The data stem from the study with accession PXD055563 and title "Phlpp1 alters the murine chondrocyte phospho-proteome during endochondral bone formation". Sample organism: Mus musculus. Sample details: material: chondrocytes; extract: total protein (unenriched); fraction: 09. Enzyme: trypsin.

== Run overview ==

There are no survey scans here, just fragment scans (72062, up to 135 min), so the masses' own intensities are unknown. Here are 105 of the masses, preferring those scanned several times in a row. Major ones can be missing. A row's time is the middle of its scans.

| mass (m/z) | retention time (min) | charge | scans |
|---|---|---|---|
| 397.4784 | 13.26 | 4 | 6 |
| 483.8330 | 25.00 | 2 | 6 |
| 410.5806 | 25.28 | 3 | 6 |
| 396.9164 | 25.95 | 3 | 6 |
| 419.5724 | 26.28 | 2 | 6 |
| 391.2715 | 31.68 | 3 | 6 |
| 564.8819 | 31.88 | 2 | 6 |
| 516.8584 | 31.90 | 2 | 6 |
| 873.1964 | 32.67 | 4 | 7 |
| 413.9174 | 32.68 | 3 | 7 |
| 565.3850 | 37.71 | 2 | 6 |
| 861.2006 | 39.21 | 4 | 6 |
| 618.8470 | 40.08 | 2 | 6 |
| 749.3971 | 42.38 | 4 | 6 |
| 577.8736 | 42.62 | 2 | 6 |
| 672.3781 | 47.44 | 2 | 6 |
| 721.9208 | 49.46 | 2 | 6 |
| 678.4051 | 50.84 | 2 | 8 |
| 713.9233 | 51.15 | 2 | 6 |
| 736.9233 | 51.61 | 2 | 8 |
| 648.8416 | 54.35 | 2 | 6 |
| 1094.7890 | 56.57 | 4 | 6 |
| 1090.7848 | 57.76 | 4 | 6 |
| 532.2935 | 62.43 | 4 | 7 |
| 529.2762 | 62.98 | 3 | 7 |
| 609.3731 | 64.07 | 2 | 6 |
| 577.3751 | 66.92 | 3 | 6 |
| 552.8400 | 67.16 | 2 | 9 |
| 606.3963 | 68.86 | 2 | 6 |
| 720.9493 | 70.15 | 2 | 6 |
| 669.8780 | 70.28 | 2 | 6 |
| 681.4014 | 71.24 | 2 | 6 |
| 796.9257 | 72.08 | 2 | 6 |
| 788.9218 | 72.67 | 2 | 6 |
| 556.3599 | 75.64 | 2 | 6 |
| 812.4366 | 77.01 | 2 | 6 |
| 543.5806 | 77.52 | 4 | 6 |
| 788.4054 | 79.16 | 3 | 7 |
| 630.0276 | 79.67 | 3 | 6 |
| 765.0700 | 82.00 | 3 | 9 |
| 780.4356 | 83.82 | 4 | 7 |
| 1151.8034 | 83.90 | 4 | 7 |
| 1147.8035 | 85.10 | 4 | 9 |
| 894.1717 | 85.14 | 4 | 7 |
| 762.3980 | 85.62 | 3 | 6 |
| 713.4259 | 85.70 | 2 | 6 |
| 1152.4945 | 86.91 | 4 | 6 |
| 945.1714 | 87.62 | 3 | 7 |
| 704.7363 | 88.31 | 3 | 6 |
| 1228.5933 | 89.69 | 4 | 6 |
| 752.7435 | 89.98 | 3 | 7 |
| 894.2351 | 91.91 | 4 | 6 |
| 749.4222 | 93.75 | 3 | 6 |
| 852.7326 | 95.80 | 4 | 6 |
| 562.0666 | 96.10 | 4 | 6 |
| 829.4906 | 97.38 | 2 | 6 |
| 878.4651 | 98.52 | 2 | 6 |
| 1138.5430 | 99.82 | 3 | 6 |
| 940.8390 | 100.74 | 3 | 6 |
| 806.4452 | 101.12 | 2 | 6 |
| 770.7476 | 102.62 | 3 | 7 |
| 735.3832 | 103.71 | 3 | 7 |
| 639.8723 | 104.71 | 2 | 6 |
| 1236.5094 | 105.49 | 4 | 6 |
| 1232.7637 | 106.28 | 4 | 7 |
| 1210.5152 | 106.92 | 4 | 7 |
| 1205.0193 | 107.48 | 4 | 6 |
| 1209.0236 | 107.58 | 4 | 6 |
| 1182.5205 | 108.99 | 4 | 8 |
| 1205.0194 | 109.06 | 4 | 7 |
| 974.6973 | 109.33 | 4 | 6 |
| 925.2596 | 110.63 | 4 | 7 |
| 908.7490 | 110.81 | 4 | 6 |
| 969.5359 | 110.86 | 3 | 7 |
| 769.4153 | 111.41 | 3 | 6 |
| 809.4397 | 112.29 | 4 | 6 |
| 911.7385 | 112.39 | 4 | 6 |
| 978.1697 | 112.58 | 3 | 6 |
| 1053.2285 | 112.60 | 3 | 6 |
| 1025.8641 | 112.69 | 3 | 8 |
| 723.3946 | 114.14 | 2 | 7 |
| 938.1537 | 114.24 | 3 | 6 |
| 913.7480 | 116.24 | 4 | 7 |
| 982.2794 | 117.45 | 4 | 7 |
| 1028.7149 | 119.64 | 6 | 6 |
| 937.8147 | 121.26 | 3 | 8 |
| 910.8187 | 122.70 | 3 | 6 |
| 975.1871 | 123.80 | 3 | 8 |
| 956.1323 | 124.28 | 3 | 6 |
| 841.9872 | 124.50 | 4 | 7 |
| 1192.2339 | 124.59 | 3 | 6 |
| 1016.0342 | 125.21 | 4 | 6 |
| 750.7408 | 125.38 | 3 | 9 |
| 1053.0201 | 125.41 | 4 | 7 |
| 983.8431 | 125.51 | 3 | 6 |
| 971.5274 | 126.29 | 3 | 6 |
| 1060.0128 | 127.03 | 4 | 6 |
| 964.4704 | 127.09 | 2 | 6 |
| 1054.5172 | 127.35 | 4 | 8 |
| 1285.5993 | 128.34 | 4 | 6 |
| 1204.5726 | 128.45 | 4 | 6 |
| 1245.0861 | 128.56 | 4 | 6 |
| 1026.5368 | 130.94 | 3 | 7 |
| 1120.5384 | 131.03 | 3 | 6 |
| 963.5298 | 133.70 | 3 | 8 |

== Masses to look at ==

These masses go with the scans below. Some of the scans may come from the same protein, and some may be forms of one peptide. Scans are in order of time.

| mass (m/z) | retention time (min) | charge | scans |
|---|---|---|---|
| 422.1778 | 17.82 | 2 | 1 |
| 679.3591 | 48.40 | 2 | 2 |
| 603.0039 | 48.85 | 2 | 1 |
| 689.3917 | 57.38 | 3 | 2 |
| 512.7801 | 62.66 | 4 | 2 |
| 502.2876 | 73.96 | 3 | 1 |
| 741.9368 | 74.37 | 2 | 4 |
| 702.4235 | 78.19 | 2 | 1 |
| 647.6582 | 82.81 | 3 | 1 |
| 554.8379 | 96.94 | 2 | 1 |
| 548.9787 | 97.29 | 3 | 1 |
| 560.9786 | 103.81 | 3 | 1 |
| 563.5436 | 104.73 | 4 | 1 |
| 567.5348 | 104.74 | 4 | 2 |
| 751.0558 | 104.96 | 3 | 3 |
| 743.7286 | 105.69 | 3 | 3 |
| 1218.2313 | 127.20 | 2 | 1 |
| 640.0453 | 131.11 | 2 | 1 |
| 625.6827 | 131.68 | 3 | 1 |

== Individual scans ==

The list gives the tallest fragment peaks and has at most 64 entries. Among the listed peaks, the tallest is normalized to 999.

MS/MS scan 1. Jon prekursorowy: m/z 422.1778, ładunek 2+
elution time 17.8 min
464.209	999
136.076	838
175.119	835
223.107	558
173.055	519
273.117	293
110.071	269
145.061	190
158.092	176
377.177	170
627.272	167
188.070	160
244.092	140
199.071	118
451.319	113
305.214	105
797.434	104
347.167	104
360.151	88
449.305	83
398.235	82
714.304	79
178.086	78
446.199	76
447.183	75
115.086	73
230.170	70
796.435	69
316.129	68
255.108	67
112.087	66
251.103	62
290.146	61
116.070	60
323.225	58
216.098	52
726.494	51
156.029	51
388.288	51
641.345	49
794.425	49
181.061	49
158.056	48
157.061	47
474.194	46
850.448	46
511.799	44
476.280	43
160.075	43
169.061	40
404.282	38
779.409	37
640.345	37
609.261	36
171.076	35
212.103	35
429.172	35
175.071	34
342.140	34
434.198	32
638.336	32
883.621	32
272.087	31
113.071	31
Fragment annotation: 175.119 -> y1 +R | 290.146 -> y2 +D | 377.177 -> y3 +S | 464.209 -> y4 +S | 627.272 -> y5 +Y | 714.304 -> y6 +S | 158.092 -> y1-NH3 | 273.117 -> y2-NH3 | 360.151 -> y3-NH3 | 446.199 -> y4-H2O | 447.183 -> y4-NH3 | 609.261 -> y5-H2O | 199.071 -> b2-H2O | 157.061 -> int SS-H2O | 175.071 -> int SS | 223.107 -> int SY-CO | 251.103 -> int SY | 112.087 -> imm. R-NH3 | 136.076 -> imm. Y
Match: [+42.0106]-SSYSSDR - confident
From: Probable ATP-dependent RNA helicase DDX5 (Ddx5, Q61656)

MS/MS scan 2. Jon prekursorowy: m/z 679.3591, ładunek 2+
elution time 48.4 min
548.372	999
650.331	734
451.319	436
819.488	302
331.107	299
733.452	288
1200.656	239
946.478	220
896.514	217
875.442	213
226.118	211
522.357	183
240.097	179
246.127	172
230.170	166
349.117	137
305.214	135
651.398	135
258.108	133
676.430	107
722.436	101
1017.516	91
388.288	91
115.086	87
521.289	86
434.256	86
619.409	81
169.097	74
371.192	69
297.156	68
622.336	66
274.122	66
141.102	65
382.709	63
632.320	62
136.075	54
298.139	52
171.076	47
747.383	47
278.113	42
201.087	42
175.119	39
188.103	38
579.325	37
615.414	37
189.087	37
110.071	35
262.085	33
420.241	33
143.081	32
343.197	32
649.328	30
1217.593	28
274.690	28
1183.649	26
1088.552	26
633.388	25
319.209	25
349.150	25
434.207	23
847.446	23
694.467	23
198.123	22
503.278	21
Fragment annotation: 451.319 -> y1 +K[+304.2071] | 548.372 -> y2 +P | 619.409 -> y3 +A | 676.430 -> y4 +G | 733.452 -> y5 +G | 896.514 -> y6 +Y | 189.087 -> b2 +ST | 349.117 -> b3 +C[+57.0215] | 171.076 -> b2-H2O | 331.107 -> b3-H2O | 226.118 -> int GAP | 278.113 -> int YGG | 349.150 -> int YGGA | 136.075 -> imm. Y | 305.214 -> cleaved tag
Match: STC[+57.0215]IYGGAPK[+304.2071] - confident
From: Probable ATP-dependent RNA helicase DDX5 (Ddx5, Q61656) (or a close relative)

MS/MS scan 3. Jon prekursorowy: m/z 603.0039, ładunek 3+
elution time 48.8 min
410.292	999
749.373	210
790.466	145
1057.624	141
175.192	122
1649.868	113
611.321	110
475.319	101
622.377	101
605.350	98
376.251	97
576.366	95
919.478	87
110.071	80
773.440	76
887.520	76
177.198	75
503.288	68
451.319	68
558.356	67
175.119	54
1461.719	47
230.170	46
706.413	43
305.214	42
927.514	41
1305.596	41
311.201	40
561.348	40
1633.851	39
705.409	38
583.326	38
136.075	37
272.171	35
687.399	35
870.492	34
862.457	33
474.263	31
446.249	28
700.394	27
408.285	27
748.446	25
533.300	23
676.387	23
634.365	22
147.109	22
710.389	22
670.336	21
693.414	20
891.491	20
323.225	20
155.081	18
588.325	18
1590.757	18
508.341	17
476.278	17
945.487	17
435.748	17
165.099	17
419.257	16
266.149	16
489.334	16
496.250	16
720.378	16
Fragment annotation: 175.119 -> y1 +R | 272.171 -> y2 +P | 622.377 -> y5 +PPR | 693.414 -> y6 +A | 790.466 -> y7 +P | 887.520 -> y8 +P | 1057.624 -> y10 +LG | 419.257 -> b2 +[+304.2071]-GG | 476.278 -> b3 +G | 533.300 -> b4 +G | 749.373 -> b6 +TD | 862.457 -> b7 +L | 919.478 -> b8 +G | 605.350 -> y5-NH3 | 676.387 -> y6-NH3 | 773.440 -> y7-NH3 | 870.492 -> y8-NH3 | 435.748 -> y8-NH3++ | 927.514 -> y9-NH3 | 266.149 -> int PPA | 305.214 -> cleaved tag
Match: [+304.2071]-GGGGTDLGPPAPPRPR picked at isotope +1 - confident
From: 7SK snRNA methylphosphate capping enzyme (Mepce, Q8K3A9)

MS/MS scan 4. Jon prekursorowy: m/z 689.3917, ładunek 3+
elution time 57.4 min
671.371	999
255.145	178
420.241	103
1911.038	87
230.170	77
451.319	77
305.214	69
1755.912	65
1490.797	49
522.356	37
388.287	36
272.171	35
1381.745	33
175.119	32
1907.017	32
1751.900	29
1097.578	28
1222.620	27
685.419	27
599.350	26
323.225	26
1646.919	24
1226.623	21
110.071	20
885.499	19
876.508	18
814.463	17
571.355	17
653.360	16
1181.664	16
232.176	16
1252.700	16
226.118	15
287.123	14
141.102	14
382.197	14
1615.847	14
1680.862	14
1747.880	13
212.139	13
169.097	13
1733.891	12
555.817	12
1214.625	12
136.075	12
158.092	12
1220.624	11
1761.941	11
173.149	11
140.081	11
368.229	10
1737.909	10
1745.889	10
Fragment annotation: 451.319 -> y1 +K[+304.2071] | 522.356 -> y2 +A | 685.419 -> y3 +Y | 814.463 -> y4 +E | 885.499 -> y5 +A | 1214.625 -> y8 +EEA | 1646.919 -> y9 +K[+304.2071] | 420.241 -> b1 +[+304.2071]-N[+0.9840] | 555.817 -> b4++ +K[+304.2071]EE | 1181.664 -> b5 +A | 1252.700 -> b6 +A | 1381.745 -> b7 +E | 1615.847 -> b9 +YA | 136.075 -> imm. Y | 305.214 -> cleaved tag
Match: [+304.2071]-N[+0.9840]K[+304.2071]EEAAEYAK[+304.2071] - confident
From: Small ribosomal subunit protein eS6 (Rps6, P62754)

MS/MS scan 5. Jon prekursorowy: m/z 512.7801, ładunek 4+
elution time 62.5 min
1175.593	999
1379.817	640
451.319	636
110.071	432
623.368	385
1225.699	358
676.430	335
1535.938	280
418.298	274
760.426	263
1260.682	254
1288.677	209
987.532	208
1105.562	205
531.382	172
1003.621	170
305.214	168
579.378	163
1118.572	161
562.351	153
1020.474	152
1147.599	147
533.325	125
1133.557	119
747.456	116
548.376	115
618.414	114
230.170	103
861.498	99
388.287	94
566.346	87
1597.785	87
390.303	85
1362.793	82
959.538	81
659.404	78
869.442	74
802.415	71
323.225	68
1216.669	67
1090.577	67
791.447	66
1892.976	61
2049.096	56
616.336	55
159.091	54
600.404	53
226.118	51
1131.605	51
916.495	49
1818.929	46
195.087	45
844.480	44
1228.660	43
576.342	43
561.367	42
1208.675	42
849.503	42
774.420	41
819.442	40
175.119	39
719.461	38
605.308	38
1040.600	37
Fragment annotation: 451.319 -> y1 +K[+304.2071] | 566.346 -> y2 +D | 623.368 -> y3 +G | 760.426 -> y4 +H | 576.342 -> b2 +[+304.2071]-RD | 819.442 -> b4 +GW | 916.495 -> b5 +P | 987.532 -> b6 +A | 1118.572 -> b7 +M | 1175.593 -> b8 +G | 1288.677 -> b9 +I | 1597.785 -> b12 +HGD | 616.336 -> b3-NH3 | 802.415 -> b4-NH3 | 791.447 -> a4 | 959.538 -> a6 | 1090.577 -> a7 | 1147.599 -> a8 | 1260.682 -> a9 | 110.071 -> imm. H | 159.091 -> imm. W | 305.214 -> cleaved tag
Match: [+304.2071]-RDGWPAMGIHGDK[+304.2071] - confident
From: Probable ATP-dependent RNA helicase DDX5 (Ddx5, Q61656)

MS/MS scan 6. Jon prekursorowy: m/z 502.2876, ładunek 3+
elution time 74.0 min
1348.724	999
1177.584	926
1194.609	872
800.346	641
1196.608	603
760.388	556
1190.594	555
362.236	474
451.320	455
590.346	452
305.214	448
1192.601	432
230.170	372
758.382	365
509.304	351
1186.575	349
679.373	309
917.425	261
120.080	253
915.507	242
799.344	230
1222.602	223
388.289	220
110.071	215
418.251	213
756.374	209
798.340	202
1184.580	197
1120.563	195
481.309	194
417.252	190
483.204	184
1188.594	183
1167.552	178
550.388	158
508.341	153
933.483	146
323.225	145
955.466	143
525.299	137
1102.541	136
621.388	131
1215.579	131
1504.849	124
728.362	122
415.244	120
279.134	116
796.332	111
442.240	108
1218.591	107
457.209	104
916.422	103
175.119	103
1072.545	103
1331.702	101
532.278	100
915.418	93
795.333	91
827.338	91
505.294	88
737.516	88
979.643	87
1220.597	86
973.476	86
Fragment annotation: 451.320 -> y1 +K[+304.2071] | 550.388 -> y2 +V | 915.507 -> y5 +VE[+21.9819]D | 362.236 -> b1 +[+304.2071]-G | 590.346 -> b3 +LD | 955.466 -> b6 +VE[+21.9819]D | 1504.849 -> p | 305.214 -> cleaved tag
Match: [+304.2071]-GLDVEDVK[+304.2071] with a sodium ion in place of a proton (+21.982 Da) (unlocalised) - possible
From: Probable ATP-dependent RNA helicase DDX5 (Ddx5, Q61656) (or a close relative), if the peptide is right

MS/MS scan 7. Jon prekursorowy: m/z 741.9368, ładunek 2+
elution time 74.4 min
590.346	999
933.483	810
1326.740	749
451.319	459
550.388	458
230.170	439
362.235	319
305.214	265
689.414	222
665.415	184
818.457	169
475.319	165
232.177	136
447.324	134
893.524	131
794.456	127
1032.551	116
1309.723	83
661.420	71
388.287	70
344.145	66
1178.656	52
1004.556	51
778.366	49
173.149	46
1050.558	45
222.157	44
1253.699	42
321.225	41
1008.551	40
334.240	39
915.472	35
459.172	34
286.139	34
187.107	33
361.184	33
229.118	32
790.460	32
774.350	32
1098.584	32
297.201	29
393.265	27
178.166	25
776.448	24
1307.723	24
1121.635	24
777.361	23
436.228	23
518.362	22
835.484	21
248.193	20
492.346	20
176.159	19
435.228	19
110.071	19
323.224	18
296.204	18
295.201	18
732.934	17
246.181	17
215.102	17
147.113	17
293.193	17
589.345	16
Fragment annotation: 451.319 -> y1 +K[+304.2071] | 550.388 -> y2 +V | 665.415 -> y3 +D | 794.456 -> y4 +E | 893.524 -> y5 +V | 1008.551 -> y6 +D | 1121.635 -> y7 +L | 362.235 -> b1 +[+304.2071]-G | 475.319 -> b2 +L | 590.346 -> b3 +D | 689.414 -> b4 +V | 818.457 -> b5 +E | 933.483 -> b6 +D | 1032.551 -> b7 +V | 776.448 -> y4-H2O | 915.472 -> b6-H2O | 334.240 -> a1 | 447.324 -> a2 | 661.420 -> a4 | 790.460 -> a5 | 1004.556 -> a7 | 732.934 -> p-H2O++ | 187.107 -> int DV-CO | 215.102 -> int DV | 229.118 -> int LD | 344.145 -> int DVE | 459.172 -> int DVED | 305.214 -> cleaved tag
Match: [+304.2071]-GLDVEDVK[+304.2071] - confident
From: Probable ATP-dependent RNA helicase DDX5 (Ddx5, Q61656) (or a close relative)

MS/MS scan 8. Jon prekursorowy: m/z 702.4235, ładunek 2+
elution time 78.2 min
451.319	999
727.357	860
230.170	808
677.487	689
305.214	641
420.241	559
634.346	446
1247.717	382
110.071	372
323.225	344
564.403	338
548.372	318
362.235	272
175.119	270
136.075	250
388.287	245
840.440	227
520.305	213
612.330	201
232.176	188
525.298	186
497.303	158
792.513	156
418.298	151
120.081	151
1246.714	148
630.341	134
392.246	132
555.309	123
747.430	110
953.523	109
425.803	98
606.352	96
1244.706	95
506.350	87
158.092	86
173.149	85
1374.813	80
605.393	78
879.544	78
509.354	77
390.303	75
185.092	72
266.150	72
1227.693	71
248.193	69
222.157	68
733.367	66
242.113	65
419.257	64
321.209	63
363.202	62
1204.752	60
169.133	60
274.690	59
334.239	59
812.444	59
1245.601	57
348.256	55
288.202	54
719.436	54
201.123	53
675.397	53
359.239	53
Fragment annotation: 451.319 -> y1 +K[+304.2071] | 564.403 -> y2 +L | 677.487 -> y3 +L | 792.513 -> y4 +N[+0.9840] | 879.544 -> y5 +S | 362.235 -> b1 +[+304.2071]-G | 525.298 -> b2 +Y | 612.330 -> b3 +S | 727.357 -> b4 +N[+0.9840] | 840.440 -> b5 +L | 953.523 -> b6 +L | 334.239 -> a1 | 497.303 -> a2 | 812.444 -> a5 | 136.075 -> imm. Y | 305.214 -> cleaved tag
Match: [+304.2071]-GYSN[+0.9840]LLK[+304.2071] - confident
From: Probable ATP-dependent RNA helicase DDX5 (Ddx5, Q61656)

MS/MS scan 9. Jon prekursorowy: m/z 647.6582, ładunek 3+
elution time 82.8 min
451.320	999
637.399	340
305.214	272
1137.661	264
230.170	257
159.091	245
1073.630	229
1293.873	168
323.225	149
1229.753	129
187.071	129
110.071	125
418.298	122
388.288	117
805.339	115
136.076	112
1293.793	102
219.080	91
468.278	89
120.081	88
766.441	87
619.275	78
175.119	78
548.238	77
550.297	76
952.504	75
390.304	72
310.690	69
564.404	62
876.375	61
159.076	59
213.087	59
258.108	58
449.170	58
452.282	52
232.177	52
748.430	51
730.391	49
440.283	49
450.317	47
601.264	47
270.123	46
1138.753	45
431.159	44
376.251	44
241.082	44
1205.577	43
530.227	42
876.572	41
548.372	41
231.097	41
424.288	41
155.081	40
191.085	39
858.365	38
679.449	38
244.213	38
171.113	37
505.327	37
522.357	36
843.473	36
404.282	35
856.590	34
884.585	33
Fragment annotation: 451.320 -> y1 +K[+304.2071] | 637.399 -> y2 +W | 766.441 -> y3 +E | 952.504 -> y5 +GE | 219.080 -> b2 +M[+15.9949]A | 449.170 -> b4 +TE | 548.238 -> b5 +V | 619.275 -> b6 +A | 805.339 -> b8 +AD | 876.375 -> b9 +A | 310.690 -> y2-NH3++ | 748.430 -> y3-H2O | 155.081 -> b2-CH4SO | 431.159 -> b4-H2O | 530.227 -> b5-H2O | 601.264 -> b6-H2O | 858.365 -> b9-H2O | 191.085 -> a2 | 159.076 -> int AD-CO | 171.113 -> int VA | 187.071 -> int AD | 213.087 -> int TE-H2O | 231.097 -> int TE | 258.108 -> int AAD | 159.091 -> imm. W | 305.214 -> cleaved tag
Match: M[+15.9949]ATEVAADALGEEWK[+304.2071] - confident
From: Small ribosomal subunit protein eS6 (Rps6, P62754)

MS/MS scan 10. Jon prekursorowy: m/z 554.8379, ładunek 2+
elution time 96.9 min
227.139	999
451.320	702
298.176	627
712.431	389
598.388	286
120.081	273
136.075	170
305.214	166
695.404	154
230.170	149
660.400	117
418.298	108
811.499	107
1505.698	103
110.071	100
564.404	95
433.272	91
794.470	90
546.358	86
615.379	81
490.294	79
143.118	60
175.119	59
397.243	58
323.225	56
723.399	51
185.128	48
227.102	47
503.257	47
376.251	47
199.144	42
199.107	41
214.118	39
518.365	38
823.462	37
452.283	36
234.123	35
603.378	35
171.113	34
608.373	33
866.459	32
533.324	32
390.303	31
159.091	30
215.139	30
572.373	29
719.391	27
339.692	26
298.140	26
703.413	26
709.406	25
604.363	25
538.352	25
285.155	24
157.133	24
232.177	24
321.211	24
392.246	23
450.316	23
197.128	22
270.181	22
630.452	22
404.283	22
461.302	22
Fragment annotation: 451.320 -> y1 +K[+304.2071] | 598.388 -> y2 +F | 712.431 -> y3 +N | 811.499 -> y4 +V | 227.139 -> b2 +[+42.0106]-AL | 298.176 -> b3 +A | 397.243 -> b4 +V | 695.404 -> y3-NH3 | 794.470 -> y4-NH3 | 199.144 -> a2 | 270.181 -> a3 | 143.118 -> int AV-CO | 157.133 -> int LA-CO | 171.113 -> int AV | 185.128 -> int LA | 214.118 -> int VN | 285.155 -> int AVN | 120.081 -> imm. F | 305.214 -> cleaved tag
Match: [+42.0106]-ALAVNFK[+304.2071] - confident
From: NTF2-related export protein 2 (Nxt2, Q3UNA4)

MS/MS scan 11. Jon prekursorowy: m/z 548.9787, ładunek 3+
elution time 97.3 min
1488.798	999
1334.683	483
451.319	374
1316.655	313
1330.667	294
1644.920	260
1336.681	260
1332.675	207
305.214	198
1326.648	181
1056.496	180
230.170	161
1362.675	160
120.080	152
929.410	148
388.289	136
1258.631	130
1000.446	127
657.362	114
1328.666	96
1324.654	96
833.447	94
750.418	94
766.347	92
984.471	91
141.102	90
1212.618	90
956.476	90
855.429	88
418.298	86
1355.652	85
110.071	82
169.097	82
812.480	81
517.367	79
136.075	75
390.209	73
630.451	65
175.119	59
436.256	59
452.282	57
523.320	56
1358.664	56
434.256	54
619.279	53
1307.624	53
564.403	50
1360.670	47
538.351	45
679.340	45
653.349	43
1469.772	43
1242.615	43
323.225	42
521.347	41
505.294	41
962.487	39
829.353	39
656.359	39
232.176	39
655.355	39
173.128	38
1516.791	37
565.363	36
Fragment annotation: 451.319 -> y1 +K[+304.2071] | 812.480 -> y4 +E[+21.9819]LP | 833.447 -> b4 | 984.471 -> b5 +E[+21.9819] | 956.476 -> a5 | 1644.920 -> p | 305.214 -> cleaved tag
Match: [+304.2071]-WNLDELPK[+304.2071] plus a sodium ion in place of a proton (+21.982 Da), site not determined - unlikely
From: Probable ATP-dependent RNA helicase DDX5 (Ddx5, Q61656), if the peptide is right

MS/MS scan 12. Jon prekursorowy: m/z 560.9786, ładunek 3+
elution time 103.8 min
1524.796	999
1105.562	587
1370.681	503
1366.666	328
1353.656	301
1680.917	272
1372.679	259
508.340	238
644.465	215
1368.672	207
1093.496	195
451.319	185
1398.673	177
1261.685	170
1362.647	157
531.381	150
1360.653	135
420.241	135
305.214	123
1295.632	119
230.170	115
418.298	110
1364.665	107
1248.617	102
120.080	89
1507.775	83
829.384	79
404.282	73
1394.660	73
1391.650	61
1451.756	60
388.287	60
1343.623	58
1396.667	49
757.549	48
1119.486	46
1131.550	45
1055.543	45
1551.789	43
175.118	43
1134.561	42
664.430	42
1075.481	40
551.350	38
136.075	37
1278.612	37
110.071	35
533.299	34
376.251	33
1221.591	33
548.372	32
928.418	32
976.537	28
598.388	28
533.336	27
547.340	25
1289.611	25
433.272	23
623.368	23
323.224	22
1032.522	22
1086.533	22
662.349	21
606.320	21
Fragment annotation: 451.319 -> y1 +K[+304.2071] | 598.388 -> y2 +F | 976.537 -> y5 +LNE[+21.9819] | 1261.685 -> y7 +WV | 420.241 -> b1 +[+304.2071]-D | 606.320 -> b2 +W | 1680.917 -> p | 120.080 -> imm. F | 305.214 -> cleaved tag
Match: [+304.2071]-DWVLNEFK[+304.2071] with a sodium ion in place of a proton (+21.982 Da); the site is not settled - possible
From: Probable ATP-dependent RNA helicase DDX5 (Ddx5, Q61656), if the peptide is right

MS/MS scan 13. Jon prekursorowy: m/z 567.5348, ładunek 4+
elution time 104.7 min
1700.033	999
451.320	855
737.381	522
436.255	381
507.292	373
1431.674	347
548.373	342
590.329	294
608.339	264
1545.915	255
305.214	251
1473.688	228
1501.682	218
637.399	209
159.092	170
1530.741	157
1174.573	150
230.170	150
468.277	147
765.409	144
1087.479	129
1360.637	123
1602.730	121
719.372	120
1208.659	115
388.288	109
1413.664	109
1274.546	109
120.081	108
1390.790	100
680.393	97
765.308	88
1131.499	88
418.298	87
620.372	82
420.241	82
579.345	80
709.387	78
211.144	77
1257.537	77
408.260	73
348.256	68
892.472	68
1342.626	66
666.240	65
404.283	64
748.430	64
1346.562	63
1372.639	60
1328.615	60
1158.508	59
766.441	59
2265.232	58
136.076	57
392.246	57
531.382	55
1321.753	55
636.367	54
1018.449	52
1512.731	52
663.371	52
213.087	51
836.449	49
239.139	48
Relative to scan 9, the neutral mass is about 326.16 Da heavier. Shared peaks include scan 9's y1, y2 and y3. Moved by the same mass: that scan's b8 to 1131.499.
Fragment annotation: 451.320 -> y1 +K[+304.2071] | 637.399 -> y2 +W | 766.441 -> y3 +E | 1360.637 -> y9 | 1431.674 -> y10 +A | 1530.741 -> y11 +V | 436.255 -> b1 +[+304.2071]-M | 507.292 -> b2 +A | 608.339 -> b3 +T | 737.381 -> b4 +E | 836.449 -> b5 +V | 1131.499 -> b8 +AAD[+37.9469] | 1372.639 -> b11 +ALG | 1501.682 -> b12 +E | 620.372 -> y2-NH3 | 748.430 -> y3-H2O | 1342.626 -> y9-H2O | 1413.664 -> y10-H2O | 1512.731 -> y11-H2O | 590.329 -> b3-H2O | 719.372 -> b4-H2O | 408.260 -> a1 | 709.387 -> a4 | 1473.688 -> a12 | 159.092 -> imm. W | 305.214 -> cleaved tag
Match: [+304.2071]-MATEVAADALGEEWK[+304.2071] + a calcium ion in place of two protons (+37.947 Da) (site open) - probable
From: Small ribosomal subunit protein eS6 (Rps6, P62754)

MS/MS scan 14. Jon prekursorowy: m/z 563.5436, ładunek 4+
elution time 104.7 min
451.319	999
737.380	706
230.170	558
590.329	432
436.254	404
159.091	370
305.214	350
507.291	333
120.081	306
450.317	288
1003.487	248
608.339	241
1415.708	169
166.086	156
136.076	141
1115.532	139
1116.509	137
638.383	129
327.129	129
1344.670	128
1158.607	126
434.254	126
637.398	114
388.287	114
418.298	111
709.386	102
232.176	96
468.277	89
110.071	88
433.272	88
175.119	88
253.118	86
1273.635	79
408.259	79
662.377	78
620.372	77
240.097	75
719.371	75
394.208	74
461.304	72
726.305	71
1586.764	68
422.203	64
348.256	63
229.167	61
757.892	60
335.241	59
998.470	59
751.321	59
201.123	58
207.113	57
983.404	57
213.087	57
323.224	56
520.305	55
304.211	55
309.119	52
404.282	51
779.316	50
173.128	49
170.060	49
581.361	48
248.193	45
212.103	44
Against scan 13, this peptide measures about 15.96 Da lighter. Shared peaks include that scan's b1, b2, b3, b4, y1 and y2. Shifted by that mass: that scan's b8 to 1115.532, y9 to 1344.670, y10 to 1415.708.
Fragment annotation: 451.319 -> y1 +K[+304.2071] | 637.398 -> y2 +W | 1273.635 -> y8 | 1344.670 -> y9 +A | 1415.708 -> y10 +A | 757.892 -> y11++ +V | 436.254 -> b1 +[+304.2071]-M | 507.291 -> b2 +A | 608.339 -> b3 +T | 737.380 -> b4 +E | 1115.532 -> b8 | 620.372 -> y2-NH3 | 590.329 -> b3-H2O | 719.371 -> b4-H2O | 408.259 -> a1 | 709.386 -> a4 | 159.091 -> imm. W | 305.214 -> cleaved tag
Match: [+304.2071]-MATEVAADALGEEWK[+304.2071] and a sodium ion in place of a proton (+21.982 Da), position not fixed by the fragments - probable
From: Small ribosomal subunit protein eS6 (Rps6, P62754)

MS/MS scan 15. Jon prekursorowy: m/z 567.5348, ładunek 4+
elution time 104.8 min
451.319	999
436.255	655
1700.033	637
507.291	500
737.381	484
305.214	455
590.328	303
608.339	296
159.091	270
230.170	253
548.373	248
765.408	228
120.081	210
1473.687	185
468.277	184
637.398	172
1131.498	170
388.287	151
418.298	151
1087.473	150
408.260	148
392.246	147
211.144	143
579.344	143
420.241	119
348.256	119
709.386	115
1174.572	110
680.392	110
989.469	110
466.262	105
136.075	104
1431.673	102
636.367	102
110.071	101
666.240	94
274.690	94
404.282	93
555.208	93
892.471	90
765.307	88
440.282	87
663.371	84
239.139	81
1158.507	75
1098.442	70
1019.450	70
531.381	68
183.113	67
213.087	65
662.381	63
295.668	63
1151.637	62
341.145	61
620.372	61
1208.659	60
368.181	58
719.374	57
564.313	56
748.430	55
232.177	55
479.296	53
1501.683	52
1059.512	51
Same precursor as scan 13 and at about the same time. Recurring here: scan 13's b2, b3, b4, b8, b12, y1, y2 and y10.
Fragment annotation: 451.319 -> y1 +K[+304.2071] | 637.398 -> y2 +W | 1431.673 -> y10 | 436.255 -> b1 +[+304.2071]-M | 507.291 -> b2 +A | 608.339 -> b3 +T | 737.381 -> b4 +E | 1131.498 -> b8 | 1501.683 -> b12 | 620.372 -> y2-NH3 | 748.430 -> y3-H2O | 590.328 -> b3-H2O | 719.374 -> b4-H2O | 408.260 -> a1 | 479.296 -> a2 | 709.386 -> a4 | 1473.687 -> a12 | 159.091 -> imm. W | 305.214 -> cleaved tag
Match: [+304.2071]-MATEVAADALGEEWK[+304.2071] with a calcium ion in place of two protons (+37.947 Da); the site is not settled - probable
From: Small ribosomal subunit protein eS6 (Rps6, P62754)

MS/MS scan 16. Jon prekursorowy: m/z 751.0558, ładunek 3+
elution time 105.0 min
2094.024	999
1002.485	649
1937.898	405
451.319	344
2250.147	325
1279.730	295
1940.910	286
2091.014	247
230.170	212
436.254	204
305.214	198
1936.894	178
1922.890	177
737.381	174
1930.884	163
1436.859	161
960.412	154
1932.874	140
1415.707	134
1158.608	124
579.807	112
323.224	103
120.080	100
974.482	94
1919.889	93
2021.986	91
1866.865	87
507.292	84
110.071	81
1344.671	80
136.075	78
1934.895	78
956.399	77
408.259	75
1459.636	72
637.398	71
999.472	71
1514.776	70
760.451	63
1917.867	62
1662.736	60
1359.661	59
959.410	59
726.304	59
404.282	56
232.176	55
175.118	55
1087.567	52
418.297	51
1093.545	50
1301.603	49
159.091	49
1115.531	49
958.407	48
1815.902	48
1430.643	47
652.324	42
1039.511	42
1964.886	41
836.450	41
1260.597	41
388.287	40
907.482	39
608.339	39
The same neutral mass as scan 14, in a different charge state and at about the same time. A modification may sit on another residue here, which would move the fragments between the two sites. Recurring here: scan 14's b1, b2, b3, b4, y1, y2, y9 and y10.
Fragment annotation: 451.319 -> y1 +K[+304.2071] | 637.398 -> y2 +W | 974.482 -> y5 +GE[+21.9819]E | 1087.567 -> y6 +L | 1158.608 -> y7 +A | 579.807 -> y7++ | 1344.671 -> y9 +AD | 1415.707 -> y10 +A | 1514.776 -> y11 +V | 1815.902 -> y14 +ATE | 436.254 -> b1 +[+304.2071]-M | 507.292 -> b2 +A | 608.339 -> b3 +T | 737.381 -> b4 +E | 836.450 -> b5 +V | 907.482 -> b6 +A | 1093.545 -> b8 +AD | 408.259 -> a1 | 159.091 -> imm. W | 305.214 -> cleaved tag
Match: [+304.2071]-MATEVAADALGEEWK[+304.2071] with a sodium ion in place of a proton (+21.982 Da) (unlocalised) - probable
From: Small ribosomal subunit protein eS6 (Rps6, P62754)

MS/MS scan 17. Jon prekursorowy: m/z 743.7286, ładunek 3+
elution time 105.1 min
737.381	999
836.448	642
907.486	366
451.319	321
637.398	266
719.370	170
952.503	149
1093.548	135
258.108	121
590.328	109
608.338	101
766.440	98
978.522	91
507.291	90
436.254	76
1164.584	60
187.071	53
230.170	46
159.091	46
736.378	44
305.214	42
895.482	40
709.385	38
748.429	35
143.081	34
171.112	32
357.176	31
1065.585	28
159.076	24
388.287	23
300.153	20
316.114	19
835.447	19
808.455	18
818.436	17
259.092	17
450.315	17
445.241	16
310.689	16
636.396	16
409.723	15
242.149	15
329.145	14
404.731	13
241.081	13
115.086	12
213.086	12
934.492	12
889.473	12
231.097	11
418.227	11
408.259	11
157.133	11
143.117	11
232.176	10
Compared with scan 14, this peptide measures about 21.98 Da lighter. Recurring here: scan 14's b1, b2, b3, b4, y1 and y2. Shifted by that mass: that scan's b8 to 1093.548.
Fragment annotation: 451.319 -> y1 +K[+304.2071] | 637.398 -> y2 +W | 766.440 -> y3 +E | 895.482 -> y4 +E | 952.503 -> y5 +G | 1065.585 -> y6 +L | 436.254 -> b1 +[+304.2071]-M | 507.291 -> b2 +A | 608.338 -> b3 +T | 737.381 -> b4 +E | 836.448 -> b5 +V | 907.486 -> b6 +A | 978.522 -> b7 +A | 1093.548 -> b8 +D | 1164.584 -> b9 +A | 310.689 -> y2-NH3++ | 748.429 -> y3-H2O | 934.492 -> y5-H2O | 590.328 -> b3-H2O | 719.370 -> b4-H2O | 818.436 -> b5-H2O | 889.473 -> b6-H2O | 408.259 -> a1 | 709.385 -> a4 | 808.455 -> a5 | 115.086 -> int AA-CO | 143.081 -> int AA | 143.117 -> int VA-CO | 159.076 -> int AD-CO | 171.112 -> int VA | 187.071 -> int AD | 213.086 -> int TE-H2O | 231.097 -> int TE | 241.081 -> int EE-H2O | 242.149 -> int VAA | 258.108 -> int AAD | 259.092 -> int EE | 300.153 -> int EVA | 316.114 -> int GEE | 329.145 -> int AADA | 357.176 -> int VAAD | 159.091 -> imm. W | 305.214 -> cleaved tag
Match: [+304.2071]-MATEVAADALGEEWK[+304.2071] - confident
From: Small ribosomal subunit protein eS6 (Rps6, P62754)

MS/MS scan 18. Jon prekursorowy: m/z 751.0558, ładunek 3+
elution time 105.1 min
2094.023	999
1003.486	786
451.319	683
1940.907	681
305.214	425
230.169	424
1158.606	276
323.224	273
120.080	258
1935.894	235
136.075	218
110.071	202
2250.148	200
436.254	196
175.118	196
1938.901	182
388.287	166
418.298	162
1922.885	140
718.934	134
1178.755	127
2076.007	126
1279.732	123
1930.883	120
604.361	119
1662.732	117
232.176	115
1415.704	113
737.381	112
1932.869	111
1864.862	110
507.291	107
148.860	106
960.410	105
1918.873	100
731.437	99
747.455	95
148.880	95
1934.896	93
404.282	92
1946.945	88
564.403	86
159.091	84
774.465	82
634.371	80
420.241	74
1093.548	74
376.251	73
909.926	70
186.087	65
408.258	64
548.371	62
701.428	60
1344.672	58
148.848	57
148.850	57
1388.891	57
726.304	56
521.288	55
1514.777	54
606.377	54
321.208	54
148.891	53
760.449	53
The same neutral mass and time as scan 14, whose b2, b4, y9 and y10 are here too. So it is probably the same peptide, although on its own this scan gives no match.
Fragment annotation: no ion series assigned
Match: not identified

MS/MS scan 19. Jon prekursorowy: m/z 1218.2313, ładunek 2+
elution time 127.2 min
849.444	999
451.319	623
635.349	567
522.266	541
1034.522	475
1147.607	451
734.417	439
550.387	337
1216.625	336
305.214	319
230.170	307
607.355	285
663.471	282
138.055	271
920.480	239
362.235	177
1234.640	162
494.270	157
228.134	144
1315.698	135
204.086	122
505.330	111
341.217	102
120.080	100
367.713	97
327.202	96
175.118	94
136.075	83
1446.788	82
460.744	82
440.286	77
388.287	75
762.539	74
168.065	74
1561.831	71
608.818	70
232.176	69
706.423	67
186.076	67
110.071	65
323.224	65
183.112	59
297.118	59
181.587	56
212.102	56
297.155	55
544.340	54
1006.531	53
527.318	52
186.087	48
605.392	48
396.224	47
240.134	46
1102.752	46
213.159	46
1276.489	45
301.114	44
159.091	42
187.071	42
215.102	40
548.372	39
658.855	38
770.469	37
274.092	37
Fragment annotation: 451.319 -> y1 +K[+304.2071] | 550.387 -> y2 +V | 663.471 -> y3 +I | 762.539 -> y4 +V | 1102.752 -> y7 +LNL | 362.235 -> b1 +[+304.2071]-G | 522.266 -> b2 +C[+57.0215] | 635.349 -> b3 +I | 734.417 -> b4 +V | 849.444 -> b5 +D | 920.480 -> b6 +A | 1034.522 -> b7 +N | 1147.607 -> b8 +L | 1234.640 -> b9 +S | 1446.788 -> b11 +VL | 1216.625 -> b9-H2O | 1315.698 -> b10-H2O | 494.270 -> a2 | 607.355 -> a3 | 706.423 -> a4 | 1006.531 -> a7 | 186.087 -> int AN | 187.071 -> int DA | 213.159 -> int IV | 215.102 -> int VD | 228.134 -> int NL | 301.114 -> int DAN | 327.202 -> int VLN | 341.217 -> int LNL | 440.286 -> int VLNL | 305.214 -> cleaved tag
Match: [+304.2071]-GC[+57.0215]IVDANLSVLNLVIVK[+304.2071] - confident
From: Small ribosomal subunit protein eS6 (Rps6, P62754)

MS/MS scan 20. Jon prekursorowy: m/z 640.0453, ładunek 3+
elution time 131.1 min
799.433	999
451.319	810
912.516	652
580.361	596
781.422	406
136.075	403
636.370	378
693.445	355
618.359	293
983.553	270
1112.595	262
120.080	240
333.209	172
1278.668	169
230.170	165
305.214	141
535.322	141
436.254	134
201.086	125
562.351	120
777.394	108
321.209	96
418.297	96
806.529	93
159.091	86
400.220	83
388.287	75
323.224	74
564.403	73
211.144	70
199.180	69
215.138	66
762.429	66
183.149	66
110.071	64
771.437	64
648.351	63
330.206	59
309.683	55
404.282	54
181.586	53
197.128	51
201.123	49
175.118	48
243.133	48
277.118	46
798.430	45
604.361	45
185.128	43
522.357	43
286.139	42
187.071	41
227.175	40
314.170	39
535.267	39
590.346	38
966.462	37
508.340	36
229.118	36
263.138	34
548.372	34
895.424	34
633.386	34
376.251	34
Fragment annotation: 451.319 -> y1 +K[+304.2071] | 580.361 -> y2 +E | 693.445 -> y3 +L | 806.529 -> y4 +L | 436.254 -> b1 +[+304.2071]-M | 535.322 -> b2 +V | 636.370 -> b3 +T | 799.433 -> b4 +Y | 912.516 -> b5 +L | 983.553 -> b6 +A | 1112.595 -> b7 +E | 562.351 -> y2-H2O | 618.359 -> b3-H2O | 781.422 -> b4-H2O | 771.437 -> a4 | 185.128 -> int LA | 199.180 -> int LL-CO | 201.086 -> int AE | 201.123 -> int VT | 215.138 -> int EL-CO | 227.175 -> int LL | 243.133 -> int EL | 314.170 -> int LAE | 136.075 -> imm. Y | 305.214 -> cleaved tag
Match: [+304.2071]-MVTYLAELLEK[+304.2071] - confident
From: Protein furry homolog (Fry, E9Q8I9)

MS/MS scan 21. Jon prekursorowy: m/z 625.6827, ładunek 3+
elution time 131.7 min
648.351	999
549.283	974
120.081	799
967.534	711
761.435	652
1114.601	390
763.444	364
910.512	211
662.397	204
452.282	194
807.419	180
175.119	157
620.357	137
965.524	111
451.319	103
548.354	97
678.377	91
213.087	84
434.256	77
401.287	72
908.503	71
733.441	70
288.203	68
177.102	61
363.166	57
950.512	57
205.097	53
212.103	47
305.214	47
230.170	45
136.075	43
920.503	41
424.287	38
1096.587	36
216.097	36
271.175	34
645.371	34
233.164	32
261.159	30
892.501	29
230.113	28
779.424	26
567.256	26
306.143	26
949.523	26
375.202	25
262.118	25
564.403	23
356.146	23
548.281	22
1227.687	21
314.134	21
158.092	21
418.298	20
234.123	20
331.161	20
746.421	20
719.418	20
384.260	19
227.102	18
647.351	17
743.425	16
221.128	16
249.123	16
Fragment annotation: 175.119 -> y1 +R | 288.203 -> y2 +L | 401.287 -> y3 +L | 548.354 -> y4 +F | 662.397 -> y5 +N | 763.444 -> y6 +T | 910.512 -> y7 +F | 967.534 -> y8 +G | 1114.601 -> y9 +F | 1227.687 -> y10 +L | 434.256 -> b1 +[+304.2071]-E | 549.283 -> b2 +D | 648.351 -> b3 +V | 761.435 -> b4 +L | 908.503 -> b5 +F | 965.524 -> b6 +G | 158.092 -> y1-NH3 | 271.175 -> y2-NH3 | 384.260 -> y3-NH3 | 645.371 -> y5-NH3 | 746.421 -> y6-NH3 | 892.501 -> y7-H2O | 949.523 -> y8-H2O | 950.512 -> y8-NH3 | 1096.587 -> y9-H2O | 743.425 -> b4-H2O | 620.357 -> a3 | 733.441 -> a4 | 177.102 -> int FG-CO | 205.097 -> int FG | 216.097 -> int TN | 221.128 -> int FT-CO | 233.164 -> int LF-CO | 234.123 -> int NF-CO | 249.123 -> int FT | 261.159 -> int LF | 262.118 -> int NF | 306.143 -> int GFT | 363.166 -> int FTN | 375.202 -> int NFL | 120.081 -> imm. F | 305.214 -> cleaved tag
Match: [+304.2071]-EDVLFGFTNFLLR - confident
From: Protein furry homolog (Fry, E9Q8I9)

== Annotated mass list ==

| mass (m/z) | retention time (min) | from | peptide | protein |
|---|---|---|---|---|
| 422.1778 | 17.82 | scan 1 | [+42.0106]-SSYSSDR | Ddx5 |
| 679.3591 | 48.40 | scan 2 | STC[+57.0215]IYGGAPK[+304.2071] | Ddx5 (or a close relative) |
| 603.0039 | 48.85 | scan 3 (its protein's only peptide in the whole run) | [+304.2071]-GGGGTDLGPPAPPRPR picked at isotope +1 | Mepce (rests on one peptide) |
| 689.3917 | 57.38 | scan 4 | [+304.2071]-N[+0.9840]K[+304.2071]EEAAEYAK[+304.2071] | Rps6 |
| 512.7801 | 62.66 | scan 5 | [+304.2071]-RDGWPAMGIHGDK[+304.2071] | Ddx5 |
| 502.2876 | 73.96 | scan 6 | [+304.2071]-GLDVEDVK[+304.2071] with a sodium ion in place of a proton (+21.982 Da); the site is not settled (only a guess) | Ddx5 (or a close relative), if the peptide is right |
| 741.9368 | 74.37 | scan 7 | [+304.2071]-GLDVEDVK[+304.2071] | Ddx5 (or a close relative) |
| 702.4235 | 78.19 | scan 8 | [+304.2071]-GYSN[+0.9840]LLK[+304.2071] | Ddx5 |
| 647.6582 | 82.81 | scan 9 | M[+15.9949]ATEVAADALGEEWK[+304.2071] | Rps6 |
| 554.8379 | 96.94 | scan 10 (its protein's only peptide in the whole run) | [+42.0106]-ALAVNFK[+304.2071] | Nxt2 (rests on one peptide) |
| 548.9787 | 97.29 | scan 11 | [+304.2071]-WNLDELPK[+304.2071] plus a sodium ion in place of a proton (+21.982 Da), site not determined (only a guess) | Ddx5, if the peptide is right |
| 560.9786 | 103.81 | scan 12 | [+304.2071]-DWVLNEFK[+304.2071] with a sodium ion in place of a proton (+21.982 Da) (unlocalised) (only a guess) | Ddx5, if the peptide is right |
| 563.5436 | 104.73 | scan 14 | [+304.2071]-MATEVAADALGEEWK[+304.2071] and a sodium ion in place of a proton (+21.982 Da), position not fixed by the fragments | Rps6 |
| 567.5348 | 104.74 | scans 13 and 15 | [+304.2071]-MATEVAADALGEEWK[+304.2071] and a calcium ion in place of two protons (+37.947 Da), position not fixed by the fragments | Rps6 |
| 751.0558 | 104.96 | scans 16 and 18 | [+304.2071]-MATEVAADALGEEWK[+304.2071] with a sodium ion in place of a proton (+21.982 Da) (unlocalised) | Rps6 |
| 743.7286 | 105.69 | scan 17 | [+304.2071]-MATEVAADALGEEWK[+304.2071] | Rps6 |
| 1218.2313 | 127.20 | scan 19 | [+304.2071]-GC[+57.0215]IVDANLSVLNLVIVK[+304.2071] | Rps6 |
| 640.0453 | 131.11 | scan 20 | [+304.2071]-MVTYLAELLEK[+304.2071] | Fry |
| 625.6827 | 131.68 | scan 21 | [+304.2071]-EDVLFGFTNFLLR | Fry |

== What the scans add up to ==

- Scans 1, 2, 5, 7 and 8: 5 peptides of Probable ATP-dependent RNA helicase DDX5 (Ddx5, Q61656). These scans cover residues 2-8, 198-207, 363-375, 404-411 and 517-523 of its 614 residues. 2 of the peptides could also come from a close relative. Scans 6, 11 and 12 may belong here too.
- Scans 4, 9, 13, 14, 15, 16, 17 and 19: 3 peptides of Small ribosomal subunit protein eS6 (Rps6, P62754). These scans cover residues 32-46, 99-115 and 202-211 of its 249 residues.
- Scans 20 and 21: 2 peptides of Protein furry homolog (Fry, E9Q8I9). These scans cover residues 660-672 and 2231-2241 of its 3020 residues.